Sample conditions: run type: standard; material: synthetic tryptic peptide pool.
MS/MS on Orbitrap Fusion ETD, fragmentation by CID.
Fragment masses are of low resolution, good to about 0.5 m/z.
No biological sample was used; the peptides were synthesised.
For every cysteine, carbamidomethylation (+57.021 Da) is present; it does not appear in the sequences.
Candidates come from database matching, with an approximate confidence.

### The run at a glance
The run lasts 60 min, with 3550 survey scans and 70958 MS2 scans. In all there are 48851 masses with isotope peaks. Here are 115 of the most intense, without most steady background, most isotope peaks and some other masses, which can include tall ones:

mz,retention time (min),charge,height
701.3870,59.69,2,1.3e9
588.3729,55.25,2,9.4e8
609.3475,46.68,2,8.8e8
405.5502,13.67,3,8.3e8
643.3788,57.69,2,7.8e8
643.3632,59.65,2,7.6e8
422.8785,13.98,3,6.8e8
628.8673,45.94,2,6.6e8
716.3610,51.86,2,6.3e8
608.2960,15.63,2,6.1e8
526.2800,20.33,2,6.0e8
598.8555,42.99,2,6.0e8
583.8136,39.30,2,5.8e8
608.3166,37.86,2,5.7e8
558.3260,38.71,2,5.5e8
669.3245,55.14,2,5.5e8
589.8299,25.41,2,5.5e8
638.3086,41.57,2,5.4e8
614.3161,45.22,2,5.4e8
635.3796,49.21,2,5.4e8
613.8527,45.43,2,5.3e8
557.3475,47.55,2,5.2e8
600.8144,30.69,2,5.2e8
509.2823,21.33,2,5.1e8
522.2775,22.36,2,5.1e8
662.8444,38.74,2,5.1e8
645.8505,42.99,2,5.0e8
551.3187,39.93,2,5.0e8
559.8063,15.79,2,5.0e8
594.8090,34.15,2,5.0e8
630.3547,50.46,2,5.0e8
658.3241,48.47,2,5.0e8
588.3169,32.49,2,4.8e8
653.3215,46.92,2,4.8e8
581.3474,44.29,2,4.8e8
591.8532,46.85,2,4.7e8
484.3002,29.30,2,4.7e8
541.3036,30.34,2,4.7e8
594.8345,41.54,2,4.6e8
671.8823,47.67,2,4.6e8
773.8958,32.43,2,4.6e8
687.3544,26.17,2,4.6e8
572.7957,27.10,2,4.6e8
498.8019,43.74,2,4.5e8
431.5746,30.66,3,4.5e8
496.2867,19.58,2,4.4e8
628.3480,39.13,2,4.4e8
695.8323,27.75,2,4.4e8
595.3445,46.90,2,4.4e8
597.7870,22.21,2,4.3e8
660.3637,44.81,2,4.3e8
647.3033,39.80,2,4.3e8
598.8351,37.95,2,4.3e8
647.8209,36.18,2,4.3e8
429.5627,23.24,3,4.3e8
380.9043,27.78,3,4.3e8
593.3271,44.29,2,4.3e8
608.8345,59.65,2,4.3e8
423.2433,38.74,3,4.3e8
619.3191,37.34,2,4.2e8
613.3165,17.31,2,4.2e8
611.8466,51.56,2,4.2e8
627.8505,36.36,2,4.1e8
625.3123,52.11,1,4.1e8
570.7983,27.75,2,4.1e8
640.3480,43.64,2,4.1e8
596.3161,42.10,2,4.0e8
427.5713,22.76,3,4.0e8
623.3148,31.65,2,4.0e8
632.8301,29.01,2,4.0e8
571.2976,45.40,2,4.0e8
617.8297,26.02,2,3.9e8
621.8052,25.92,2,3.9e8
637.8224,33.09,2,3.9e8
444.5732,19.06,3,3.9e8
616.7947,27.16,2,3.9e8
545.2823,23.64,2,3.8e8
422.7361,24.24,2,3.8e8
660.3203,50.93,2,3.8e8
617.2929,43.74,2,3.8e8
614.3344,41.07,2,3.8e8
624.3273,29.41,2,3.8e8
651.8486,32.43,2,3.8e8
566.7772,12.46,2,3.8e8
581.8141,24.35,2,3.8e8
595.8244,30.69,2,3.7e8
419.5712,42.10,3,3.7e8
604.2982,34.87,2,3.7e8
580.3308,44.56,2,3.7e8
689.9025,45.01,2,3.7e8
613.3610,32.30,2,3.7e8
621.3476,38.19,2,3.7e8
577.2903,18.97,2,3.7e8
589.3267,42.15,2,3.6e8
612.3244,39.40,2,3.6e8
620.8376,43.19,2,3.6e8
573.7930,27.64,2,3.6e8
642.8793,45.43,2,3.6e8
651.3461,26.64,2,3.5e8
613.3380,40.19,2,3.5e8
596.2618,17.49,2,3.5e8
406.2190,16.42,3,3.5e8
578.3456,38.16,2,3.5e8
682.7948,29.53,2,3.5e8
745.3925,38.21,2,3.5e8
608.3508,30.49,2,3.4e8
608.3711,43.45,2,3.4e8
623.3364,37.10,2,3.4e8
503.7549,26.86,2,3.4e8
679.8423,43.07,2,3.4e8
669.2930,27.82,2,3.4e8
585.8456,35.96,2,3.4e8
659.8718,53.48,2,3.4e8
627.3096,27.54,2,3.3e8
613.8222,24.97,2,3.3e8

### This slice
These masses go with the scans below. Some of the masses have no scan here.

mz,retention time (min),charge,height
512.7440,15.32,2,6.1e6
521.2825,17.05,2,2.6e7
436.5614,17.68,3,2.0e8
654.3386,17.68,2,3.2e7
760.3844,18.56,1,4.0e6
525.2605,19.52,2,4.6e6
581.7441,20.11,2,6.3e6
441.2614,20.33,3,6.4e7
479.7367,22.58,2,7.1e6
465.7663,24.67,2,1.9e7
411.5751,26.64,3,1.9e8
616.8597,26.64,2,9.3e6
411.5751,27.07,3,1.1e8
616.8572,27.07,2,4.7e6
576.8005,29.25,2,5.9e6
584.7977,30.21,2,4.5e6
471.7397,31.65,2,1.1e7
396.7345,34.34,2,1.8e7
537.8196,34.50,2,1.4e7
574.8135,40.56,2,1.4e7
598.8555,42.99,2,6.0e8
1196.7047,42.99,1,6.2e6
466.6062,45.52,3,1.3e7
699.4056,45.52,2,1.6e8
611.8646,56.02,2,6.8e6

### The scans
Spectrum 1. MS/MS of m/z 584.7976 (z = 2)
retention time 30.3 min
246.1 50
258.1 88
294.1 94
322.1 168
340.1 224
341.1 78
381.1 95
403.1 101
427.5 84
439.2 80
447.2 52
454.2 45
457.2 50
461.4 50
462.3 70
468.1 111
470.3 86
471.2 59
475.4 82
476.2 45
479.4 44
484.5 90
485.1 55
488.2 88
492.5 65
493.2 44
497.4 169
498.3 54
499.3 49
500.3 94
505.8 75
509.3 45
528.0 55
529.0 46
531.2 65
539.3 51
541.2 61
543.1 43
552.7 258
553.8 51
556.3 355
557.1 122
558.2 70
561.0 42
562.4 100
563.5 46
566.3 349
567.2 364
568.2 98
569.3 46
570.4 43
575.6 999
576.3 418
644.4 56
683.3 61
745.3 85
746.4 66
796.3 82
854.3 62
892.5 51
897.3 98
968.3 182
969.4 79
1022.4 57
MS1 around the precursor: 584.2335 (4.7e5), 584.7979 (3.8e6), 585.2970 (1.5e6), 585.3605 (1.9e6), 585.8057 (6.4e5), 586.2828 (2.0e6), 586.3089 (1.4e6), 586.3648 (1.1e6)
Top candidate: SLATNTLSSM(+15.99)K (prob. 0.99)
Interpreted peaks: precursor-H2O^2 at 575.6 | y9 at 968.3 | y4 at 468.1 | y8 at 897.3 | y3 at 381.1 | y2 at 294.1 | y7 at 796.3 | y9 13C at 969.4 | y10^2 at 541.2 | b7-H2O at 683.3 | b10 at 1022.4

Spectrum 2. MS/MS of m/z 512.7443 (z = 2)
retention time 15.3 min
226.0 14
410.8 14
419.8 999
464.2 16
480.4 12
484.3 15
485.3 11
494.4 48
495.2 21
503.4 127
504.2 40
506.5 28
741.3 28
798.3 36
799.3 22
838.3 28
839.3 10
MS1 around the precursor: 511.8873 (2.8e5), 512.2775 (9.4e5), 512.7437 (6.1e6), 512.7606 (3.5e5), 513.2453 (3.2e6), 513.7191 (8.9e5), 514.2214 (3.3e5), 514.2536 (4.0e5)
Top candidate: GEPPSGHSTR (prob. 0.75); something unlisted (prob. 0.25)
Interpreted peaks: y8^2 at 419.8 | precursor-H2O^2 at 503.4 | y8 at 838.3 | y7 at 741.3 | y8 13C at 839.3

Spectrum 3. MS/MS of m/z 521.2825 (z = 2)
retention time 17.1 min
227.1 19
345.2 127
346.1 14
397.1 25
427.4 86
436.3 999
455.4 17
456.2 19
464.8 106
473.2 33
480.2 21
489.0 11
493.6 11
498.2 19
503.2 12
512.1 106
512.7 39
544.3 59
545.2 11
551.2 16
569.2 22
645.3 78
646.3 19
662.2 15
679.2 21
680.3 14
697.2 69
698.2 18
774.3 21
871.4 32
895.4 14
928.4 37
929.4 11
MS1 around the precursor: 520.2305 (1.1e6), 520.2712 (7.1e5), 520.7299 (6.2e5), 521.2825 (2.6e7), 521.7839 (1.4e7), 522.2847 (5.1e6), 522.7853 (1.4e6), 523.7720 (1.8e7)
Top candidate: LGPETAQPTK (prob. 0.99)
Interpreted peaks: y8^2 at 436.3 | y3 at 345.2 | precursor-H2O^2 at 512.1 | y9^2 at 464.8 | y8-H2O^2 at 427.4 | y6 at 645.3 | b7 at 697.2 | y5 at 544.3 | y9 at 928.4 | y4 at 473.2 | y8 at 871.4 | b4 at 397.1 | b6 at 569.2 | b5-H2O at 480.2 | y7 at 774.3 | b7-H2O at 679.2 | y6 13C at 646.3 | b7 13C at 698.2 | b9 at 895.4 | y5 13C at 545.2 | y9 13C at 929.4

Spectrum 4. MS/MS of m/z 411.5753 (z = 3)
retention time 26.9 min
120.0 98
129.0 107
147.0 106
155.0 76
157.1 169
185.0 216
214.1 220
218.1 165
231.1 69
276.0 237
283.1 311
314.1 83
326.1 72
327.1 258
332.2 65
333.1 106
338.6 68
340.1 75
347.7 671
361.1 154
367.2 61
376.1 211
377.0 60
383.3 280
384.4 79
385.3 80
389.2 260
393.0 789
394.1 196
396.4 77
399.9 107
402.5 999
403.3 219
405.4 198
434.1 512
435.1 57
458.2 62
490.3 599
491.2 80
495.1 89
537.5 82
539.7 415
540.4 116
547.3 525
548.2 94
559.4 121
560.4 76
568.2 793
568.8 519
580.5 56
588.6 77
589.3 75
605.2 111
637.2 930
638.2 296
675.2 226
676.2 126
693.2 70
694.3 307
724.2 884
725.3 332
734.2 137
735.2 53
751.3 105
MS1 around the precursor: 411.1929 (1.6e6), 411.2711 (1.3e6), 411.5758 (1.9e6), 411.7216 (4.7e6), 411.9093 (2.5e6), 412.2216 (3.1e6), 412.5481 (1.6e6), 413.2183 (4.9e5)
Top candidate: GSGPKLPGGPPLR (prob. 0.95)
Interpreted peaks: b7 at 637.2 | b8^2 or y7^2 at 347.7 | b8 at 694.3 | b7 13C at 638.2 | b5^2 at 214.1 | b9^2 at 376.1 | y1-H2O at 157.1 | b9 at 751.3 | y3 at 385.3 | y12^2 at 588.6 | y7 at 693.2

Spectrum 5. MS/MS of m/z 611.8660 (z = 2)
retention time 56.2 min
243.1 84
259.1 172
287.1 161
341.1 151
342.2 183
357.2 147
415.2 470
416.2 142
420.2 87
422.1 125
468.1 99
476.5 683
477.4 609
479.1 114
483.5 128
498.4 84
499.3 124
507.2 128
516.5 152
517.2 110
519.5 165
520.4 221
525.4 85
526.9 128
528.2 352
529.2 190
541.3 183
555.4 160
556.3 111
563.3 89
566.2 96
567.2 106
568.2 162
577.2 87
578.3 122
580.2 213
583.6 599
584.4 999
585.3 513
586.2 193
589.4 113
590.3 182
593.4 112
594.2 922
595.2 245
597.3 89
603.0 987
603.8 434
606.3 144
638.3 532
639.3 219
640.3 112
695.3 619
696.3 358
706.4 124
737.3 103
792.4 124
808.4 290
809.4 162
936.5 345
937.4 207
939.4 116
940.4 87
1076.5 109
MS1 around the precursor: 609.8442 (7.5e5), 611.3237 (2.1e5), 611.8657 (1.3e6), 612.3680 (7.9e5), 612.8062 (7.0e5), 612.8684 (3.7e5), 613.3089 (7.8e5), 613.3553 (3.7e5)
Top candidate: (+26.02)-LFQLGPPSPLK (prob. 0.65); something unlisted (prob. 0.35)
Interpreted peaks: precursor-H2O^2 at 603.0 | y7 at 695.3 | y6 at 638.3 | b3 at 415.2 | y7 13C at 696.3 | b4 at 528.2 | y9 at 936.5 | y8 at 808.4 | y6 13C at 639.3 | y9 13C at 937.4 | y5 at 541.3 | a2 at 259.1 | y8 13C at 809.4 | b5-NH3 at 568.2 | b2 at 287.1 | y3 at 357.2 | b3 13C at 416.2 | b10 at 1076.5 | b5-H2O at 567.2 | y2-NH3 at 243.1

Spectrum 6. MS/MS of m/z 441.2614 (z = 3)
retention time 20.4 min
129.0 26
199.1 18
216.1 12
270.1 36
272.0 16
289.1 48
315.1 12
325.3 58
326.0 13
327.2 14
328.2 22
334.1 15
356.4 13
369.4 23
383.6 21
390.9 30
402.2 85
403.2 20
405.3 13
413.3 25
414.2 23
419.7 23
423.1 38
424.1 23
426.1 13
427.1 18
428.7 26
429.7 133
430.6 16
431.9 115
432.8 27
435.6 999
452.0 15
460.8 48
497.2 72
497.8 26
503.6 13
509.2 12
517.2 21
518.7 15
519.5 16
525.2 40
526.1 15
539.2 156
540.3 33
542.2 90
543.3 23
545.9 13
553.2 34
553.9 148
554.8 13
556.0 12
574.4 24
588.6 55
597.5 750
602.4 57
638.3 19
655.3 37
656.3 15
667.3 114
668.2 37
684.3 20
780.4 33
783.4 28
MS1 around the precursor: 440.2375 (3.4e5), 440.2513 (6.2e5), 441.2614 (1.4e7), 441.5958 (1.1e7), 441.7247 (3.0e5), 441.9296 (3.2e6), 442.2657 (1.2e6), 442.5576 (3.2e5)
Top candidate: KSINVIQHINR (prob. 0.99)
Interpreted peaks: precursor-H2O^3 at 435.6 | y10^2 at 597.5 | y4 at 539.2 | y9^2 at 553.9 | y7-NH3^2 at 431.9 | y5 at 667.3 | b5 at 542.2 | y3 at 402.2 | y8^2 at 497.2 | b8^2 at 460.8 | y2 at 289.1 | b5-NH3 at 525.2 | y5 13C at 668.2 | b6 at 655.3 | y4^2 at 270.1 | y6 at 780.4 | y4 13C at 540.3 | y6^2 at 390.9 | b7 at 783.4 | b10^2 at 574.4 | b5 13C at 543.3 | b6^2 at 328.2 | y3 13C at 403.2 | b5-NH3 13C at 526.1 | b6 13C at 656.3

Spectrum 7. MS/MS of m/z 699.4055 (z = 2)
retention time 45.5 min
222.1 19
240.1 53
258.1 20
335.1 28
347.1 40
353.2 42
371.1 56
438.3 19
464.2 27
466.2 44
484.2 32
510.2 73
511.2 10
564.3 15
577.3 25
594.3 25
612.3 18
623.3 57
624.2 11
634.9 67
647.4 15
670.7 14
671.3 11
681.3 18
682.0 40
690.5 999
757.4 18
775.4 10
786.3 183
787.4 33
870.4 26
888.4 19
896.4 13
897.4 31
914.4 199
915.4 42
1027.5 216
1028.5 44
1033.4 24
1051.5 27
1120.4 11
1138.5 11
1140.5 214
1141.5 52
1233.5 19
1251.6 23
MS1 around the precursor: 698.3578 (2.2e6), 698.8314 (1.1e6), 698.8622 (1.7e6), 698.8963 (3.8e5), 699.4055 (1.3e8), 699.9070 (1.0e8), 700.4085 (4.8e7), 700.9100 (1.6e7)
Top candidate: EKLLQYLYSLK (prob. 0.99)
Interpreted peaks: precursor-H2O^2 at 690.5 | y8 at 1027.5 | y9 at 1140.5 | y7 at 914.4 | y6 at 786.3 | y4 at 510.2 | y10^2 at 634.9 | y5 at 623.3 | b3 at 371.1 | b2-H2O at 240.1 | y9 13C at 1141.5 | y8 13C at 1028.5 | b4-H2O at 466.2 | y7 13C at 915.4 | b3-H2O at 353.2 | y3 at 347.1 | y6 13C at 787.4 | b4 at 484.2 | y7-NH3 at 897.4 | b8 at 1051.5 | b7-H2O at 870.4 | b5-H2O at 594.3 | b8-H2O at 1033.4 | b2 at 258.1 | b7 at 888.4 | b6-H2O at 757.4 | b5 at 612.3 | y7-H2O at 896.4 | y5 13C at 624.2 | b9 at 1138.5 | y4 13C at 511.2

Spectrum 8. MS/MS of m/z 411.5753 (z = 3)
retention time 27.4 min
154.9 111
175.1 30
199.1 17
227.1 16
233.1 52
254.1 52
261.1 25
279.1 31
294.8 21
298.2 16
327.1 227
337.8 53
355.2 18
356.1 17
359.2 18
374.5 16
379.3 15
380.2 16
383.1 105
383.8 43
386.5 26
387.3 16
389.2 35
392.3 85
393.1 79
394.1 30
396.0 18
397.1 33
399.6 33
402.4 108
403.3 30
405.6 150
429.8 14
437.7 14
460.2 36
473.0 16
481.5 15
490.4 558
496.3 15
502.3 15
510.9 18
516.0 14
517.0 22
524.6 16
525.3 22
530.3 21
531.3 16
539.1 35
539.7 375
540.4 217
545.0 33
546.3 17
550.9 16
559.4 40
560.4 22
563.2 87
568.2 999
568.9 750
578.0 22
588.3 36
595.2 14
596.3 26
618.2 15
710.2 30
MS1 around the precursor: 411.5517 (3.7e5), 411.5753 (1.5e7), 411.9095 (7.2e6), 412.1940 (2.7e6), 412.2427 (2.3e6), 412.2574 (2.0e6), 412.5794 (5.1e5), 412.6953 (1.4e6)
Top candidate: PGVYTRVTALR (prob. 0.90)
Interpreted peaks: y10^2 at 568.2 | y8^2 at 490.4 | y9^2 at 539.7 | y8^3 at 327.1 | precursor-H2O^3 at 405.6 | b2 at 154.9 | b6^2 at 337.8 | b3 at 254.1 | y4 at 460.2 | y1 at 175.1

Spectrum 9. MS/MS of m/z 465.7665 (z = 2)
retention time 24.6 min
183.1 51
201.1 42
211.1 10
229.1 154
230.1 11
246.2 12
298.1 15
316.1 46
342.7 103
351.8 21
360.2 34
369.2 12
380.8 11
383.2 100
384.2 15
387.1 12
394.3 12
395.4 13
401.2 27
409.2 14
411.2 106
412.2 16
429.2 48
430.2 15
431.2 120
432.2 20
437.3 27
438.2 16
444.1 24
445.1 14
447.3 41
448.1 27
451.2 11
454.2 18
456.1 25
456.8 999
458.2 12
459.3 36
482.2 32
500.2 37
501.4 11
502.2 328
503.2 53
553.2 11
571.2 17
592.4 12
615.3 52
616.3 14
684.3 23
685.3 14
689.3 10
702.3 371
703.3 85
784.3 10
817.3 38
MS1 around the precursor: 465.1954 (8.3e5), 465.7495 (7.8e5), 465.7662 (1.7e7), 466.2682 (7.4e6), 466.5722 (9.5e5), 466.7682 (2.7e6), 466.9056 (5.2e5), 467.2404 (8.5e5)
Top candidate: LDSLAANVK (prob. 0.99)
Interpreted peaks: precursor-H2O^2 at 456.8 | y7 at 702.3 | y5 at 502.2 | b2 at 229.1 | y4 at 431.2 | b4-H2O at 411.2 | y7-H2O^2 at 342.7 | y7 13C at 703.3 | y5 13C at 503.2 | y6 at 615.3 | b4 at 429.2 | b3 at 316.1 | a2 at 201.1 | y8 at 817.3 | b5 at 500.2 | y3 at 360.2 | b5-H2O at 482.2 | a4 at 401.2 | y7-H2O at 684.3 | y7^2 at 351.8 | y4 13C at 432.2 | b4-H2O 13C at 412.2 | b4 13C at 430.2 | y6 13C at 616.3

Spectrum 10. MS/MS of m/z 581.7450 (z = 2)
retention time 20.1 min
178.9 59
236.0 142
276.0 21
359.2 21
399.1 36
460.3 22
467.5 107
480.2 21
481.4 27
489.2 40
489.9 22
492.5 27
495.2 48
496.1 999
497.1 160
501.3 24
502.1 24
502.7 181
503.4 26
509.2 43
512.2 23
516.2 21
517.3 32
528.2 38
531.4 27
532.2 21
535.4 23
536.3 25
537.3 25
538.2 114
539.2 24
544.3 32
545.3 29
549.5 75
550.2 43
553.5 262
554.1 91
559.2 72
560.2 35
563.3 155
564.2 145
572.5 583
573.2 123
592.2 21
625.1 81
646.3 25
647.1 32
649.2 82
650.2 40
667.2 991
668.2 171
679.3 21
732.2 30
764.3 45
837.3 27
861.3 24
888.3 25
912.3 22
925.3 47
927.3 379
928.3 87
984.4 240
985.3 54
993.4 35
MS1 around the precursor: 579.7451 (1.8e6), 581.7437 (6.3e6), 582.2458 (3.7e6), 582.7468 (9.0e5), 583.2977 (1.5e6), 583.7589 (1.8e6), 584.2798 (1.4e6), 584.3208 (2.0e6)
Top candidate: IHTDAEPYGC (prob. 0.99)
Interpreted peaks: y4 at 496.1 | b6 at 667.2 | precursor-H2O^2 at 572.5 | b8 at 927.3 | b9 at 984.4 | b6 13C at 668.2 | y4 13C at 497.1 | y2 at 236.0 | b5 at 538.2 | b8 13C at 928.3 | b6-H2O at 649.2 | y5 at 625.1 | y1 at 178.9 | b9 13C at 985.3 | b7 at 764.3 | b6-H2O 13C at 650.2 | y3 at 399.1 | b5 13C at 539.2 | y8 at 912.3

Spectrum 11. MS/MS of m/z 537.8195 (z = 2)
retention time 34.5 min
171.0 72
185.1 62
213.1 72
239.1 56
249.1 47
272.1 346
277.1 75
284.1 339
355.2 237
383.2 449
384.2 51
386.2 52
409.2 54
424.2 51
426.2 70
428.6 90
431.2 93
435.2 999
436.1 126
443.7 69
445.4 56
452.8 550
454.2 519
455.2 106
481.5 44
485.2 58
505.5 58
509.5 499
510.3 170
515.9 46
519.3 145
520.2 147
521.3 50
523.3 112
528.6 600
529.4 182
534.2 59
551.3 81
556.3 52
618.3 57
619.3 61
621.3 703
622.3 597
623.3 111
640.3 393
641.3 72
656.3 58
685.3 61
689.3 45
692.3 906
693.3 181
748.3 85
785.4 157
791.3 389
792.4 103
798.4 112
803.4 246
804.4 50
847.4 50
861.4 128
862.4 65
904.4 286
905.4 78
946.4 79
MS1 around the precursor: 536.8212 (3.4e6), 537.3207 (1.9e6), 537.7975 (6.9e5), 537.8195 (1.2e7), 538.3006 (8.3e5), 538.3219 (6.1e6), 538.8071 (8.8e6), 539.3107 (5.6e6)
Top candidate: AVLVASVYPR (prob. 0.99)
Interpreted peaks: y3 at 435.2 | y6 at 692.3 | y5 at 621.3 | precursor-H2O^2 at 528.6 | y8^2 at 452.8 | b5 at 454.2 | b4 at 383.2 | b7 at 640.3 | y7 at 791.3 | y2 at 272.1 | b3 at 284.1 | y8 at 904.4 | b8 at 803.4 | a4 at 355.2 | y6 13C at 693.3 | b8-H2O at 785.4 | y3 13C at 436.1 | b6-H2O at 523.3 | b5 13C at 455.2 | y7 13C at 792.4 | y8 13C at 905.4 | b7 13C at 641.3 | b2 at 171.0 | a5 at 426.2 | y4 at 534.2 | b4 13C at 384.2 | b8 13C at 804.4

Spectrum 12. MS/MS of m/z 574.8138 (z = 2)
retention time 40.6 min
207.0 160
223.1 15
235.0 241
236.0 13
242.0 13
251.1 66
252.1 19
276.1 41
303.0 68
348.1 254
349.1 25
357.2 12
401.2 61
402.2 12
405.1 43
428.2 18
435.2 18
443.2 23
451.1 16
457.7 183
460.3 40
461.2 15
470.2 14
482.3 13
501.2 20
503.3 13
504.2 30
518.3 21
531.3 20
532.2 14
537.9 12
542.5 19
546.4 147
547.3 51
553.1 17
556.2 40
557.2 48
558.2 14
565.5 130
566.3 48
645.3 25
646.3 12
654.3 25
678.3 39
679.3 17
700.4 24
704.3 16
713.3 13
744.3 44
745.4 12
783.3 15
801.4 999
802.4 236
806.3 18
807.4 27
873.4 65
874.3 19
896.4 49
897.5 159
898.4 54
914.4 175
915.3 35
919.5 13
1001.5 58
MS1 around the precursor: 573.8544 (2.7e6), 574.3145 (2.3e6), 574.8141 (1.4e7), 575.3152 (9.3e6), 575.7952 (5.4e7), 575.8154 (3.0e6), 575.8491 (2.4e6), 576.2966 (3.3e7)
Top candidate: SFIPSLVEKE (prob. 0.99)
Interpreted peaks: y7 at 801.4 | b3 at 348.1 | b2 at 235.0 | y7 13C at 802.4 | y8^2 at 457.7 | y8 at 914.4 | a2 at 207.0 | y8-NH3 at 897.5 | precursor-H2O^2 at 565.5 | b8 at 873.4 | y7^2 at 401.2 | b9 at 1001.5 | y8-NH3 13C at 898.4 | y8-H2O at 896.4 | b7 at 744.3 | y3 at 405.1 | y2 at 276.1 | y8 13C at 915.3 | y4 at 504.2 | b6 at 645.3 | b8 13C at 874.3 | b6 13C at 646.3 | b7 13C at 745.4

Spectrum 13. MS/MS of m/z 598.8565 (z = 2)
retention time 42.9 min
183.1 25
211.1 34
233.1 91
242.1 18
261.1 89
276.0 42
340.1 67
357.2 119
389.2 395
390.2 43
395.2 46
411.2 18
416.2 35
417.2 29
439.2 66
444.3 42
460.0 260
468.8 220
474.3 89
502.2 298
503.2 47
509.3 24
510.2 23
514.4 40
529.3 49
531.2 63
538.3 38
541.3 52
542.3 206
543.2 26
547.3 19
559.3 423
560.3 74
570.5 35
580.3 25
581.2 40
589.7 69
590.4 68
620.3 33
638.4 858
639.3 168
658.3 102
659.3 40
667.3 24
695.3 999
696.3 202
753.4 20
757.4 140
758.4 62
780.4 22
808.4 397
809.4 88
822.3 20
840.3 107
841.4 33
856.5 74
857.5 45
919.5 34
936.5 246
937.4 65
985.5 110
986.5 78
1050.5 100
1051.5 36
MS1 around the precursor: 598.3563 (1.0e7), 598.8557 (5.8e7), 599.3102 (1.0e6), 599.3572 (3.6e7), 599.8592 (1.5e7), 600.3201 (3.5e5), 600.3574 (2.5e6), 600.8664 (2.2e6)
Top candidate: LFQLGPPSPLK (prob. 0.99)
Interpreted peaks: y7 at 695.3 | y6 at 638.4 | b5 at 559.3 | y8 at 808.4 | b3 at 389.2 | b4 at 502.2 | y9-H2O^2 at 460.0 | y9 at 936.5 | y9^2 at 468.8 | y10^2 or b5-NH3 at 542.3 | y7 13C at 696.3 | y3 at 357.2 | b8 at 840.3 | b10 at 1050.5 | a2 at 233.1 | a4 at 474.3 | b2 at 261.1 | y8 13C at 809.4 | b5 13C at 560.3 | y3-NH3 at 340.1 | b9 at 937.4 | a5 at 531.2 | b4 13C at 503.2 | b3 13C at 390.2 | y4 at 444.3 | b10 13C at 1051.5 | b8 13C at 841.4 | y6-H2O at 620.3 | b7 at 753.4 | b8-H2O at 822.3 | y2-H2O at 242.1

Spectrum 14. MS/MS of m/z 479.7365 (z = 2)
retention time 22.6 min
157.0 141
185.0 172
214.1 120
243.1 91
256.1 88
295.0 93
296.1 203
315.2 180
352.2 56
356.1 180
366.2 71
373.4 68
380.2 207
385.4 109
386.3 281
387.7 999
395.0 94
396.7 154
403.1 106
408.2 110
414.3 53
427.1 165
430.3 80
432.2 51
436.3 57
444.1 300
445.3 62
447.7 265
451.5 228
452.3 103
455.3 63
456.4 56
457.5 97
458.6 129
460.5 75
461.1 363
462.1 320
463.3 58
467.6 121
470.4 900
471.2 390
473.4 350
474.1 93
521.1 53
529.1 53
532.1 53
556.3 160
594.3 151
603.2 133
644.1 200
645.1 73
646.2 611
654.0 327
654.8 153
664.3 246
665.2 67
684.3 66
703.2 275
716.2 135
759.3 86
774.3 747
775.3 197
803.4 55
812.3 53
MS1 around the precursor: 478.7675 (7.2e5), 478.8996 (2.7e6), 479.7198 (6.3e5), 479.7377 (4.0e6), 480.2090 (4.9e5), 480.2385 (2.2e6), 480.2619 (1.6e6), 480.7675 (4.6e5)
Top candidate: ALAM(+15.99)EALSH (prob. 0.99)
Interpreted peaks: y7^2 at 387.7 | precursor-H2O^2 at 470.4 | y7 at 774.3 | y8^2 at 444.1 | y6 at 703.2 | y7 13C at 775.3 | y3 at 356.1 | b2 at 185.0 | y4 at 427.1 | y5 at 556.3 | a2 at 157.0 | b7 at 716.2 | b6 at 603.2 | y4^2 at 214.1 | b4 at 403.1 | y2 at 243.1 | b3 at 256.1 | y6^2 at 352.2 | b8 at 803.4 | b5 at 532.1

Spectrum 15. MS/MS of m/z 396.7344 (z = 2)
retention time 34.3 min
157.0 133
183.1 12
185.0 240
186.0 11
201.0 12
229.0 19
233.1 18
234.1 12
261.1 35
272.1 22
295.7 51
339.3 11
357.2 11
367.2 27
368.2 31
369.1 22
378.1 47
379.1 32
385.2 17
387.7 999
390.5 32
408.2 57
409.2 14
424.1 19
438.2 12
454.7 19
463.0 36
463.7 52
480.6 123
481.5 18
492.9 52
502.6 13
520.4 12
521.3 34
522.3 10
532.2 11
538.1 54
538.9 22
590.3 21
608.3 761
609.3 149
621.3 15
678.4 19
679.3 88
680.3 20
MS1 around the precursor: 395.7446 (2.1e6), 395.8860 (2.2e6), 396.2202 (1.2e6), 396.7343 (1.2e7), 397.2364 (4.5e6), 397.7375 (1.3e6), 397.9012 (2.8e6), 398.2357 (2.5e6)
Top candidate: LASLFGGK (prob. 0.99)
Interpreted peaks: precursor-H2O^2 at 387.7 | y6 at 608.3 | b2 at 185.0 | y6 13C at 609.3 | a2 at 157.0 | y7 at 679.3 | y4 at 408.2 | y3 at 261.1 | y5 at 521.3 | b4-H2O at 367.2 | b3 at 272.1 | y6-H2O at 590.3 | y7 13C at 680.3 | y4 13C at 409.2 | y5 13C at 522.3

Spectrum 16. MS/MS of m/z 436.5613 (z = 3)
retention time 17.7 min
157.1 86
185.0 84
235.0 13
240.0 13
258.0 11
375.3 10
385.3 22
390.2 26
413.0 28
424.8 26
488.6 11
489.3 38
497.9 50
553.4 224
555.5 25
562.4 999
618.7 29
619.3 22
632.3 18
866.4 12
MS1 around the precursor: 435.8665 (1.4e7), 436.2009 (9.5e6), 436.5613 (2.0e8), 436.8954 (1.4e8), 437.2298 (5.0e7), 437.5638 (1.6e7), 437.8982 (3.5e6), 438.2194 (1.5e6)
Top candidate: ALEQPHEISQR (prob. 0.99)
Interpreted peaks: y9^2 at 562.4 | y9-H2O^2 at 553.4 | a2 or y1-H2O at 157.1 | b2 at 185.0 | y8^2 at 497.9 | y10^2 at 618.7 | y10^3 at 413.0 | y7-H2O^2 at 424.8 | y3 at 390.2 | y6^2 at 385.3 | y5 at 632.3 | y7 at 866.4

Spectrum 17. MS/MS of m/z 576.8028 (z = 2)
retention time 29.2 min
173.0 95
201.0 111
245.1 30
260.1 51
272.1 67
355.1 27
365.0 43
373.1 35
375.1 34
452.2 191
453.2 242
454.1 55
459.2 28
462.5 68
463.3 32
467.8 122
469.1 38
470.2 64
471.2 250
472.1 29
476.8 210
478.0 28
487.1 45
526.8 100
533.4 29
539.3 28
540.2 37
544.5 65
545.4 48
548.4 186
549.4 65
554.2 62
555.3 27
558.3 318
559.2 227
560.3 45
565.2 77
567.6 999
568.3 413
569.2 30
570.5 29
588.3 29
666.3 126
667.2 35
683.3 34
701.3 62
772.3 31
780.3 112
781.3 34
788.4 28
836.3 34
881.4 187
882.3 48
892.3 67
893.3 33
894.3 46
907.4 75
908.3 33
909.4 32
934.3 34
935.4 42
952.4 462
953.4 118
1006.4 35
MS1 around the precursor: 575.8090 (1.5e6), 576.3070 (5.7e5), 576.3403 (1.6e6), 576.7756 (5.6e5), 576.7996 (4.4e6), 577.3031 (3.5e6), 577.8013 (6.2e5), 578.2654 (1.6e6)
Against scan 1, the neutral mass is about 15.99 Da lighter. Moved by the same mass: scan 1's b10 to 1006.4, y3 to 365.0, y4 to 452.2, y7 to 780.3, y8 to 881.4.
Top candidate: SLATNTLSSMK (prob. 0.99)
Interpreted peaks: precursor-H2O^2 at 567.6 | y9 at 952.4 | y9^2 at 476.8 | y4 at 452.2 | y8 at 881.4 | y6 at 666.3 | y9-H2O^2 at 467.8 | y9 13C at 953.4 | y7 at 780.3 | b2 at 201.0 | a2 at 173.0 | y5 at 565.2 | b3 at 272.1 | b5-NH3 at 470.2 | b7 at 701.3 | y2-H2O at 260.1 | y8 13C at 882.3 | b5 at 487.1 | y3 at 365.0 | y9-NH3 at 935.4 | b5-H2O at 469.1 | b10 at 1006.4 | b4 at 373.1 | y6 13C at 667.2 | b7-H2O at 683.3 | y9-H2O at 934.3 | y7 13C at 781.3 | b6 at 588.3 | b8 at 788.4 | a5 at 459.2 | b4-H2O at 355.1

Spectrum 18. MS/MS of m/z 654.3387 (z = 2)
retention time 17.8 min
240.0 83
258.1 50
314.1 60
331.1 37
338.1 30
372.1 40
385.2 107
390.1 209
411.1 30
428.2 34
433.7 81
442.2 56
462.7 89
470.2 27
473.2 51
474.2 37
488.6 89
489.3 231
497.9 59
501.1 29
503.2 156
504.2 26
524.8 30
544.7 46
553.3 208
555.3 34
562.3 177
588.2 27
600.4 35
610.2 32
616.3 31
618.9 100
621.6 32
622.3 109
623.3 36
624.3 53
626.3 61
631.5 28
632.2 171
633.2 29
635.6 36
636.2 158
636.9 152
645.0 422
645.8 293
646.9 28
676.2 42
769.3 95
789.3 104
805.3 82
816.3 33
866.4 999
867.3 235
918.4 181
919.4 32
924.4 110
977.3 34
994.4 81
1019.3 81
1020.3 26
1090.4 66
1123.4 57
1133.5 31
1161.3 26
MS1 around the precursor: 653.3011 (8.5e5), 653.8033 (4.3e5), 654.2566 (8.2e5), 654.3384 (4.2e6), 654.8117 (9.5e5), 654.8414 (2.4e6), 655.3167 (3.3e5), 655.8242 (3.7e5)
The same neutral mass as scan 16, in a different charge state and at about the same time. Recurring here: that scan's y3, y5, y6^2, y7, y9^2 and y10^2.
Top candidate: ALEQPHEISQR (prob. 0.99)
Interpreted peaks: y7 at 866.4 | precursor-H2O^2 at 645.0 | y7 13C at 867.3 | y3 at 390.1 | y9-H2O^2 at 553.3 | b8 at 918.4 | y9^2 at 562.3 | y5 at 632.2 | y4 at 503.2 | y6^2 at 385.2 | y10^2 at 618.9 | y6 at 769.3 | y8-H2O^2 at 488.6 | b7 at 805.3 | y7^2 at 433.7 | y8 at 994.4 | b3 at 314.1 | y9 at 1123.4 | b4 at 442.2 | b6 at 676.2 | y3-H2O at 372.1 | b8 13C at 919.4 | b10 at 1133.5 | y5 13C at 633.2 | y4 13C at 504.2

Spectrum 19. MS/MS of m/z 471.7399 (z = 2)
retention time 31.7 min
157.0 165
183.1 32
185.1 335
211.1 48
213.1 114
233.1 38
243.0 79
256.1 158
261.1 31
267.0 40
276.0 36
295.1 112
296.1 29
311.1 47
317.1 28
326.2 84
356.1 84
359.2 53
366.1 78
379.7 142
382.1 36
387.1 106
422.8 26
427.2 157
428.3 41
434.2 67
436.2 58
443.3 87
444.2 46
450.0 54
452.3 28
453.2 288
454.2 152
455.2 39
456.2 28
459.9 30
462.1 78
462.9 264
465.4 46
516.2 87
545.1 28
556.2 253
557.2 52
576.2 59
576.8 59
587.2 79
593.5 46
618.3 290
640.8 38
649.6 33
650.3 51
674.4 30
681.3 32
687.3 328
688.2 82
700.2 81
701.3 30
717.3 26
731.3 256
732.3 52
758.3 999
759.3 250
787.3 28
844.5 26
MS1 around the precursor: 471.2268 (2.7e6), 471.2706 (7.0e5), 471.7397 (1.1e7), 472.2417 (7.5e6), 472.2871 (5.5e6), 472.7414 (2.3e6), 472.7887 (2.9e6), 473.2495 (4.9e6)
Relative to scan 14, the neutral mass is about 15.99 Da lighter. The peaks in common include scan 14's b2, b3, y2, y3, y4 and y5. Shifted by that mass: that scan's b4 to 387.1, b5 to 516.2, b6 to 587.2, b7 to 700.2, b8 to 787.3.
Top candidate: ALAMEALSH (prob. 0.99)
Interpreted peaks: y7 at 758.3 | b2 at 185.1 | y6 at 687.3 | precursor-H2O^2 at 462.9 | y5 at 556.2 | y7 13C at 759.3 | a2 at 157.0 | b3 at 256.1 | y4 at 427.2 | y7^2 at 379.7 | b4 at 387.1 | b5 at 516.2 | y3 at 356.1 | y6 13C at 688.2 | b7 at 700.2 | b6 at 587.2 | y2 at 243.0 | y8^2 at 436.2 | a4 at 359.2 | y5 13C at 557.2 | y4 13C at 428.3 | b7 13C at 701.3 | b8 at 787.3

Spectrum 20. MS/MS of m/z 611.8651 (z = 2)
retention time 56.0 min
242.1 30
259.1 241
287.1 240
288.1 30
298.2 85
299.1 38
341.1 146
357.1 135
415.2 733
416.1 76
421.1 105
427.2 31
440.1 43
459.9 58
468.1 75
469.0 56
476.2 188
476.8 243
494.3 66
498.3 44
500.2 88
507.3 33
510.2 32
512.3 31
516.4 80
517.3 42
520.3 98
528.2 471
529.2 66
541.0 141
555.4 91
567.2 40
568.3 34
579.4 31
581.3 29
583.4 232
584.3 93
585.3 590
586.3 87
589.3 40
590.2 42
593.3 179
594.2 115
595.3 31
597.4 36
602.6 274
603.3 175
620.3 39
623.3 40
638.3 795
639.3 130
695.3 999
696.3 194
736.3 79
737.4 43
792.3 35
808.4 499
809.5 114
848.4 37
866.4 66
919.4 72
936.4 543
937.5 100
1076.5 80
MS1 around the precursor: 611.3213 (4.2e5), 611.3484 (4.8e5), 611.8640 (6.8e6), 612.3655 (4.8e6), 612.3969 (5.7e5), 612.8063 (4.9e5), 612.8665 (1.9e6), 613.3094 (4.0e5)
Against scan 13, this peptide measures about 26.02 Da heavier. The peaks in common include that scan's y3, y6, y7, y8 and y9. Shifted by that mass: scan 13's b2 to 287.1, b3 to 415.2, b4 to 528.2, b5 to 585.3, b8 to 866.4.
Top candidate: (+26.02)-LFQLGPPSPLK (prob. 0.65); something unlisted (prob. 0.35)
Interpreted peaks: y7 at 695.3 | y6 at 638.3 | b3 at 415.2 | b5 at 585.3 | y9 at 936.4 | y8 at 808.4 | b4 at 528.2 | a2 at 259.1 | b2 at 287.1 | y7 13C at 696.3 | y3 at 357.1 | y6 13C at 639.3 | y8 13C at 809.5 | y9 13C at 937.5 | a4 at 500.2 | b5 13C at 586.3 | b10 at 1076.5 | b3 13C at 416.1 | y9-NH3 at 919.4 | b4 13C at 529.2 | b8 at 866.4 | b5-H2O at 567.2 | y6-H2O at 620.3 | b8-H2O at 848.4 | b4-H2O at 510.2 | y4-NH3 at 427.2 | y2-H2O at 242.1

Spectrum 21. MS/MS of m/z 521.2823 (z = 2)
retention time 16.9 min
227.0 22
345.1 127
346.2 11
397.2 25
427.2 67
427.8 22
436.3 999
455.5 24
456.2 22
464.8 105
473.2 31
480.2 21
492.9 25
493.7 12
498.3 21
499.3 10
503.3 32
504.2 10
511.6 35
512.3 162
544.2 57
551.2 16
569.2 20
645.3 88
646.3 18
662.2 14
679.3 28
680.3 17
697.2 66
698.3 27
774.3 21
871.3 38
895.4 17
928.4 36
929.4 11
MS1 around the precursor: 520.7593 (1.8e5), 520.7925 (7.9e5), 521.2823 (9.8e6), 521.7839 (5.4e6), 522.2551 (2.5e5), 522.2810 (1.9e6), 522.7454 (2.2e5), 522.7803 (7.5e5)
The same precursor as scan 3 and at about the same time. Recurring here: scan 3's y4, y5, y6, y7, y8, y8^2, y9 and y9^2.
Top candidate: LGPETAQPTK (prob. 0.99)
Interpreted peaks: y8^2 at 436.3 | precursor-H2O^2 at 512.3 | y3 at 345.1 | y9^2 at 464.8 | y6 at 645.3 | y8-H2O^2 at 427.2 | b7 at 697.2 | y5 at 544.2 | y8 at 871.3 | y9 at 928.4 | y4 at 473.2 | b7-H2O at 679.3 | b7 13C at 698.3 | b4 at 397.2 | y4-NH3 at 456.2 | b5 at 498.3 | y7 at 774.3 | b5-H2O at 480.2 | b6 at 569.2 | y6 13C at 646.3 | b9 at 895.4 | b6-H2O at 551.2 | y9 13C at 929.4

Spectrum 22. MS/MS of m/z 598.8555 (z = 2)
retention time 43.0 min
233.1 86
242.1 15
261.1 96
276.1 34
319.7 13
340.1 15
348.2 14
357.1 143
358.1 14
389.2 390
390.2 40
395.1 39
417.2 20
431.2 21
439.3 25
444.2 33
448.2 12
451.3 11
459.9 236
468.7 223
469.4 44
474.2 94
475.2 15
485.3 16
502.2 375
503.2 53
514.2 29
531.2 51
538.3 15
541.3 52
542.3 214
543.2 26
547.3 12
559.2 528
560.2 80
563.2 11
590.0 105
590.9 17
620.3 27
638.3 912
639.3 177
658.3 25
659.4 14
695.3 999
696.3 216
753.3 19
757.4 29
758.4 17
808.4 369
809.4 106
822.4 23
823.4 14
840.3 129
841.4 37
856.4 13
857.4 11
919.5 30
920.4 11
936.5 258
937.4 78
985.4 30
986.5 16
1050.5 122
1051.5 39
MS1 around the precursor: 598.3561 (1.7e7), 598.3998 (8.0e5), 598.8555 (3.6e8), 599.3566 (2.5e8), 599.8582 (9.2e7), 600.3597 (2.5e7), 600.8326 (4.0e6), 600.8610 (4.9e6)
Same precursor as scan 13 and at about the same time. Recurring here: that scan's b10, y3, y4, y6, y7, y8, y9 and y9^2.
Top candidate: LFQLGPPSPLK (prob. 0.99)
Interpreted peaks: y7 at 695.3 | y6 at 638.3 | b5 at 559.2 | b3 at 389.2 | b4 at 502.2 | y8 at 808.4 | y9 at 936.5 | y9-H2O^2 at 459.9 | y9^2 at 468.7 | y7 13C at 696.3 | y10^2 or b5-NH3 at 542.3 | y3 at 357.1 | b8 at 840.3 | b10 at 1050.5 | y8 13C at 809.4 | precursor-H2O^2 at 590.0 | b2 at 261.1 | a4 at 474.2 | a2 at 233.1 | b5 13C at 560.2 | b9 at 937.4 | b4 13C at 503.2 | a5 at 531.2 | b3 13C at 390.2 | b10 13C at 1051.5 | b8 13C at 841.4 | y4 at 444.2 | y6-H2O at 620.3 | b8-H2O at 822.4 | b7 at 753.3 | y3 13C at 358.1

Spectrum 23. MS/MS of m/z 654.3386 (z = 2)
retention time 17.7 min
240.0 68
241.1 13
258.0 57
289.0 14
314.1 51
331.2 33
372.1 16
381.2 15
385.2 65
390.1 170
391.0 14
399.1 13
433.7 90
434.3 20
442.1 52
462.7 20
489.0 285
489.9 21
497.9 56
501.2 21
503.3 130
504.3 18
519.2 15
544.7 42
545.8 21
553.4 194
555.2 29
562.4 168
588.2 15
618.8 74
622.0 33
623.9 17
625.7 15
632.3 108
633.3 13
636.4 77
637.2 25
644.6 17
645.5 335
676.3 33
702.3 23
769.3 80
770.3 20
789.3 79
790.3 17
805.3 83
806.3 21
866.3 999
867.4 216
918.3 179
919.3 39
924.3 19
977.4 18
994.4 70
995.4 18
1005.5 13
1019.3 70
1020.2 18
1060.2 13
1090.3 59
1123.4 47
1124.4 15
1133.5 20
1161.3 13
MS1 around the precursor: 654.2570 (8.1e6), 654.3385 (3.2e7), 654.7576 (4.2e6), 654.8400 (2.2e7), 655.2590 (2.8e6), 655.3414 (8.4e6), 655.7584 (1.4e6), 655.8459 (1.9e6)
Same precursor as scan 18 and at about the same time. The peaks in common include that scan's y6, y6^2, y7, y7^2, y8, y9, y9^2 and y10^2.
Top candidate: ALEQPHEISQR (prob. 0.99)
Interpreted peaks: y7 at 866.3 | precursor-H2O^2 at 645.5 | y7 13C at 867.4 | y9-H2O^2 at 553.4 | b8 at 918.3 | y3 at 390.1 | y9^2 at 562.4 | y4 at 503.3 | y5 at 632.3 | y7^2 at 433.7 | b7 at 805.3 | y6 at 769.3 | y10^2 at 618.8 | y8 at 994.4 | y6^2 at 385.2 | y8^2 at 497.9 | b4 at 442.1 | b3 at 314.1 | y9 at 1123.4 | b8 13C at 919.3 | b6 at 676.3 | b7 13C at 806.3 | b10 at 1133.5 | y6 13C at 770.3 | y8 13C at 995.4 | y4 13C at 504.3 | y9 13C at 1124.4 | y3 13C at 391.0 | y5 13C at 633.3

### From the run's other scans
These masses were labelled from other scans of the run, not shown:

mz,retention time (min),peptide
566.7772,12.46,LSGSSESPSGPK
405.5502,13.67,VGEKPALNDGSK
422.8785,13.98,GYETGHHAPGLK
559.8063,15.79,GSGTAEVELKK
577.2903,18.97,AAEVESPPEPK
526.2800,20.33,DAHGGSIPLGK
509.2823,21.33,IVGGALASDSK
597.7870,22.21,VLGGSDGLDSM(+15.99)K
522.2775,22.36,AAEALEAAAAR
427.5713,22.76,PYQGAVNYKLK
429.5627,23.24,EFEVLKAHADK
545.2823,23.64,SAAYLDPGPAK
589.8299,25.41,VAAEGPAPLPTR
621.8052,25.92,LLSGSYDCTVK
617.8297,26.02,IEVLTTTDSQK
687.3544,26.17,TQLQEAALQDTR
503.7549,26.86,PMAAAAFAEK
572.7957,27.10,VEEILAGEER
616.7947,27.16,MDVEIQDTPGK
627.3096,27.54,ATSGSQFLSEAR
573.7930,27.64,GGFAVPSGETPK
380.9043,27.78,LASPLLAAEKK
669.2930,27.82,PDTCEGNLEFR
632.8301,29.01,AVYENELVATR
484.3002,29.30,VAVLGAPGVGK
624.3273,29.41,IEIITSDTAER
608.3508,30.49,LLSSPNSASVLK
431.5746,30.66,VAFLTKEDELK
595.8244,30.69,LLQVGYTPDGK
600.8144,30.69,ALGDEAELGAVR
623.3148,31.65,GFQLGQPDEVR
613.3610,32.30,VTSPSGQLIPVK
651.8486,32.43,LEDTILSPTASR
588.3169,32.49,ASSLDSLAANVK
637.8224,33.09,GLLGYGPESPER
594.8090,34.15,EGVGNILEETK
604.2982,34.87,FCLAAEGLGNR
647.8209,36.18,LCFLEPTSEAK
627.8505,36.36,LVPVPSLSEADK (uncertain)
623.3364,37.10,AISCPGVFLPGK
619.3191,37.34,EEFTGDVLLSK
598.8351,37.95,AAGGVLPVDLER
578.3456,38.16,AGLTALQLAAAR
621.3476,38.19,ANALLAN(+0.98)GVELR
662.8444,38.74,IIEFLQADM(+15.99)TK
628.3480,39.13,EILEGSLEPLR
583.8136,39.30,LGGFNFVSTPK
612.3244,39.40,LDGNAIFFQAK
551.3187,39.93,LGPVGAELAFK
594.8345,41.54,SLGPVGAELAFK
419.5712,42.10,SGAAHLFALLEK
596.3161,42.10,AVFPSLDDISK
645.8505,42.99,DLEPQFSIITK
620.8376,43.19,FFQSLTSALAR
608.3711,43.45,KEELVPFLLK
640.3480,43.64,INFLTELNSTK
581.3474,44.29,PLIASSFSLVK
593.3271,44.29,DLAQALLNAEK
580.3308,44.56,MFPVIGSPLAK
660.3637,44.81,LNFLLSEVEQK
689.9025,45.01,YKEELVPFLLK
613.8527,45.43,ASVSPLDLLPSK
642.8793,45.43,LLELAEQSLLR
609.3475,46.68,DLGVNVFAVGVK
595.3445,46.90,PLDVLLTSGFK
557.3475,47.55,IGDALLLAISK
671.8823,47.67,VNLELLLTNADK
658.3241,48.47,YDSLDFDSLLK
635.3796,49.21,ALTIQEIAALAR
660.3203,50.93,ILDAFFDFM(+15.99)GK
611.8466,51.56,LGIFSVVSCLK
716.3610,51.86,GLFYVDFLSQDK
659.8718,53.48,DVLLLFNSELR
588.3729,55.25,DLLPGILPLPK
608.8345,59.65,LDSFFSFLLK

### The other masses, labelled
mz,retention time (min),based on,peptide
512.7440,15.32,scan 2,GEPPSGHSTR (uncertain)
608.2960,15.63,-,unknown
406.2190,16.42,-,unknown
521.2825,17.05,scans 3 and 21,LGPETAQPTK
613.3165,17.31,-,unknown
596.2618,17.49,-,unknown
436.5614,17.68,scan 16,ALEQPHEISQR
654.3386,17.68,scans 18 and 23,ALEQPHEISQR
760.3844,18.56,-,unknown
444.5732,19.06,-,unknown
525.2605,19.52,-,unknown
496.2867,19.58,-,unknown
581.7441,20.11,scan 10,IHTDAEPYGC
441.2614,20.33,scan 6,KSINVIQHINR
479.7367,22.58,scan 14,ALAM(+15.99)EALSH
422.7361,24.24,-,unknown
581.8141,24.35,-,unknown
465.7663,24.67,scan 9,LDSLAANVK
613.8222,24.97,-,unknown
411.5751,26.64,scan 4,GSGPKLPGGPPLR
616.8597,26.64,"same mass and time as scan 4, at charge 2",GSGPKLPGGPPLR
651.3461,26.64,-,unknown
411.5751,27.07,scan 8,PGVYTRVTALR
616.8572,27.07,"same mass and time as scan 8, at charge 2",PGVYTRVTALR
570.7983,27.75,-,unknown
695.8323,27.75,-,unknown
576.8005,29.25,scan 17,SLATNTLSSMK
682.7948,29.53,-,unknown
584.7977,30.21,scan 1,SLATNTLSSM(+15.99)K
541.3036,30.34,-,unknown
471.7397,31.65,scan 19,ALAMEALSH
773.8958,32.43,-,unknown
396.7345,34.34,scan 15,LASLFGGK
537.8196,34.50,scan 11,AVLVASVYPR
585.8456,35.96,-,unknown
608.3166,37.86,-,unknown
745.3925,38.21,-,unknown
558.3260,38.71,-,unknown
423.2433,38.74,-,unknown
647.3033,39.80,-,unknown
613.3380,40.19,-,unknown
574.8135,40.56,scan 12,SFIPSLVEKE
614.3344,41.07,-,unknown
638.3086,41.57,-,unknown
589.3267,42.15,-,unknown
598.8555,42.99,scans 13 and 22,LFQLGPPSPLK
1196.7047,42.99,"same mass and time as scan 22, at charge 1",LFQLGPPSPLK
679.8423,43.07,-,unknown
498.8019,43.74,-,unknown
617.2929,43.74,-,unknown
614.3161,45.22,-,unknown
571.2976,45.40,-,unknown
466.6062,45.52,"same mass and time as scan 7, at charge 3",EKLLQYLYSLK
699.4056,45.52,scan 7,EKLLQYLYSLK
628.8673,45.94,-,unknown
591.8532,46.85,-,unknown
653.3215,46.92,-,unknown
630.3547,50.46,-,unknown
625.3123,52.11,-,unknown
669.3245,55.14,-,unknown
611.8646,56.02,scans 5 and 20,(+26.02)-LFQLGPPSPLK (uncertain)
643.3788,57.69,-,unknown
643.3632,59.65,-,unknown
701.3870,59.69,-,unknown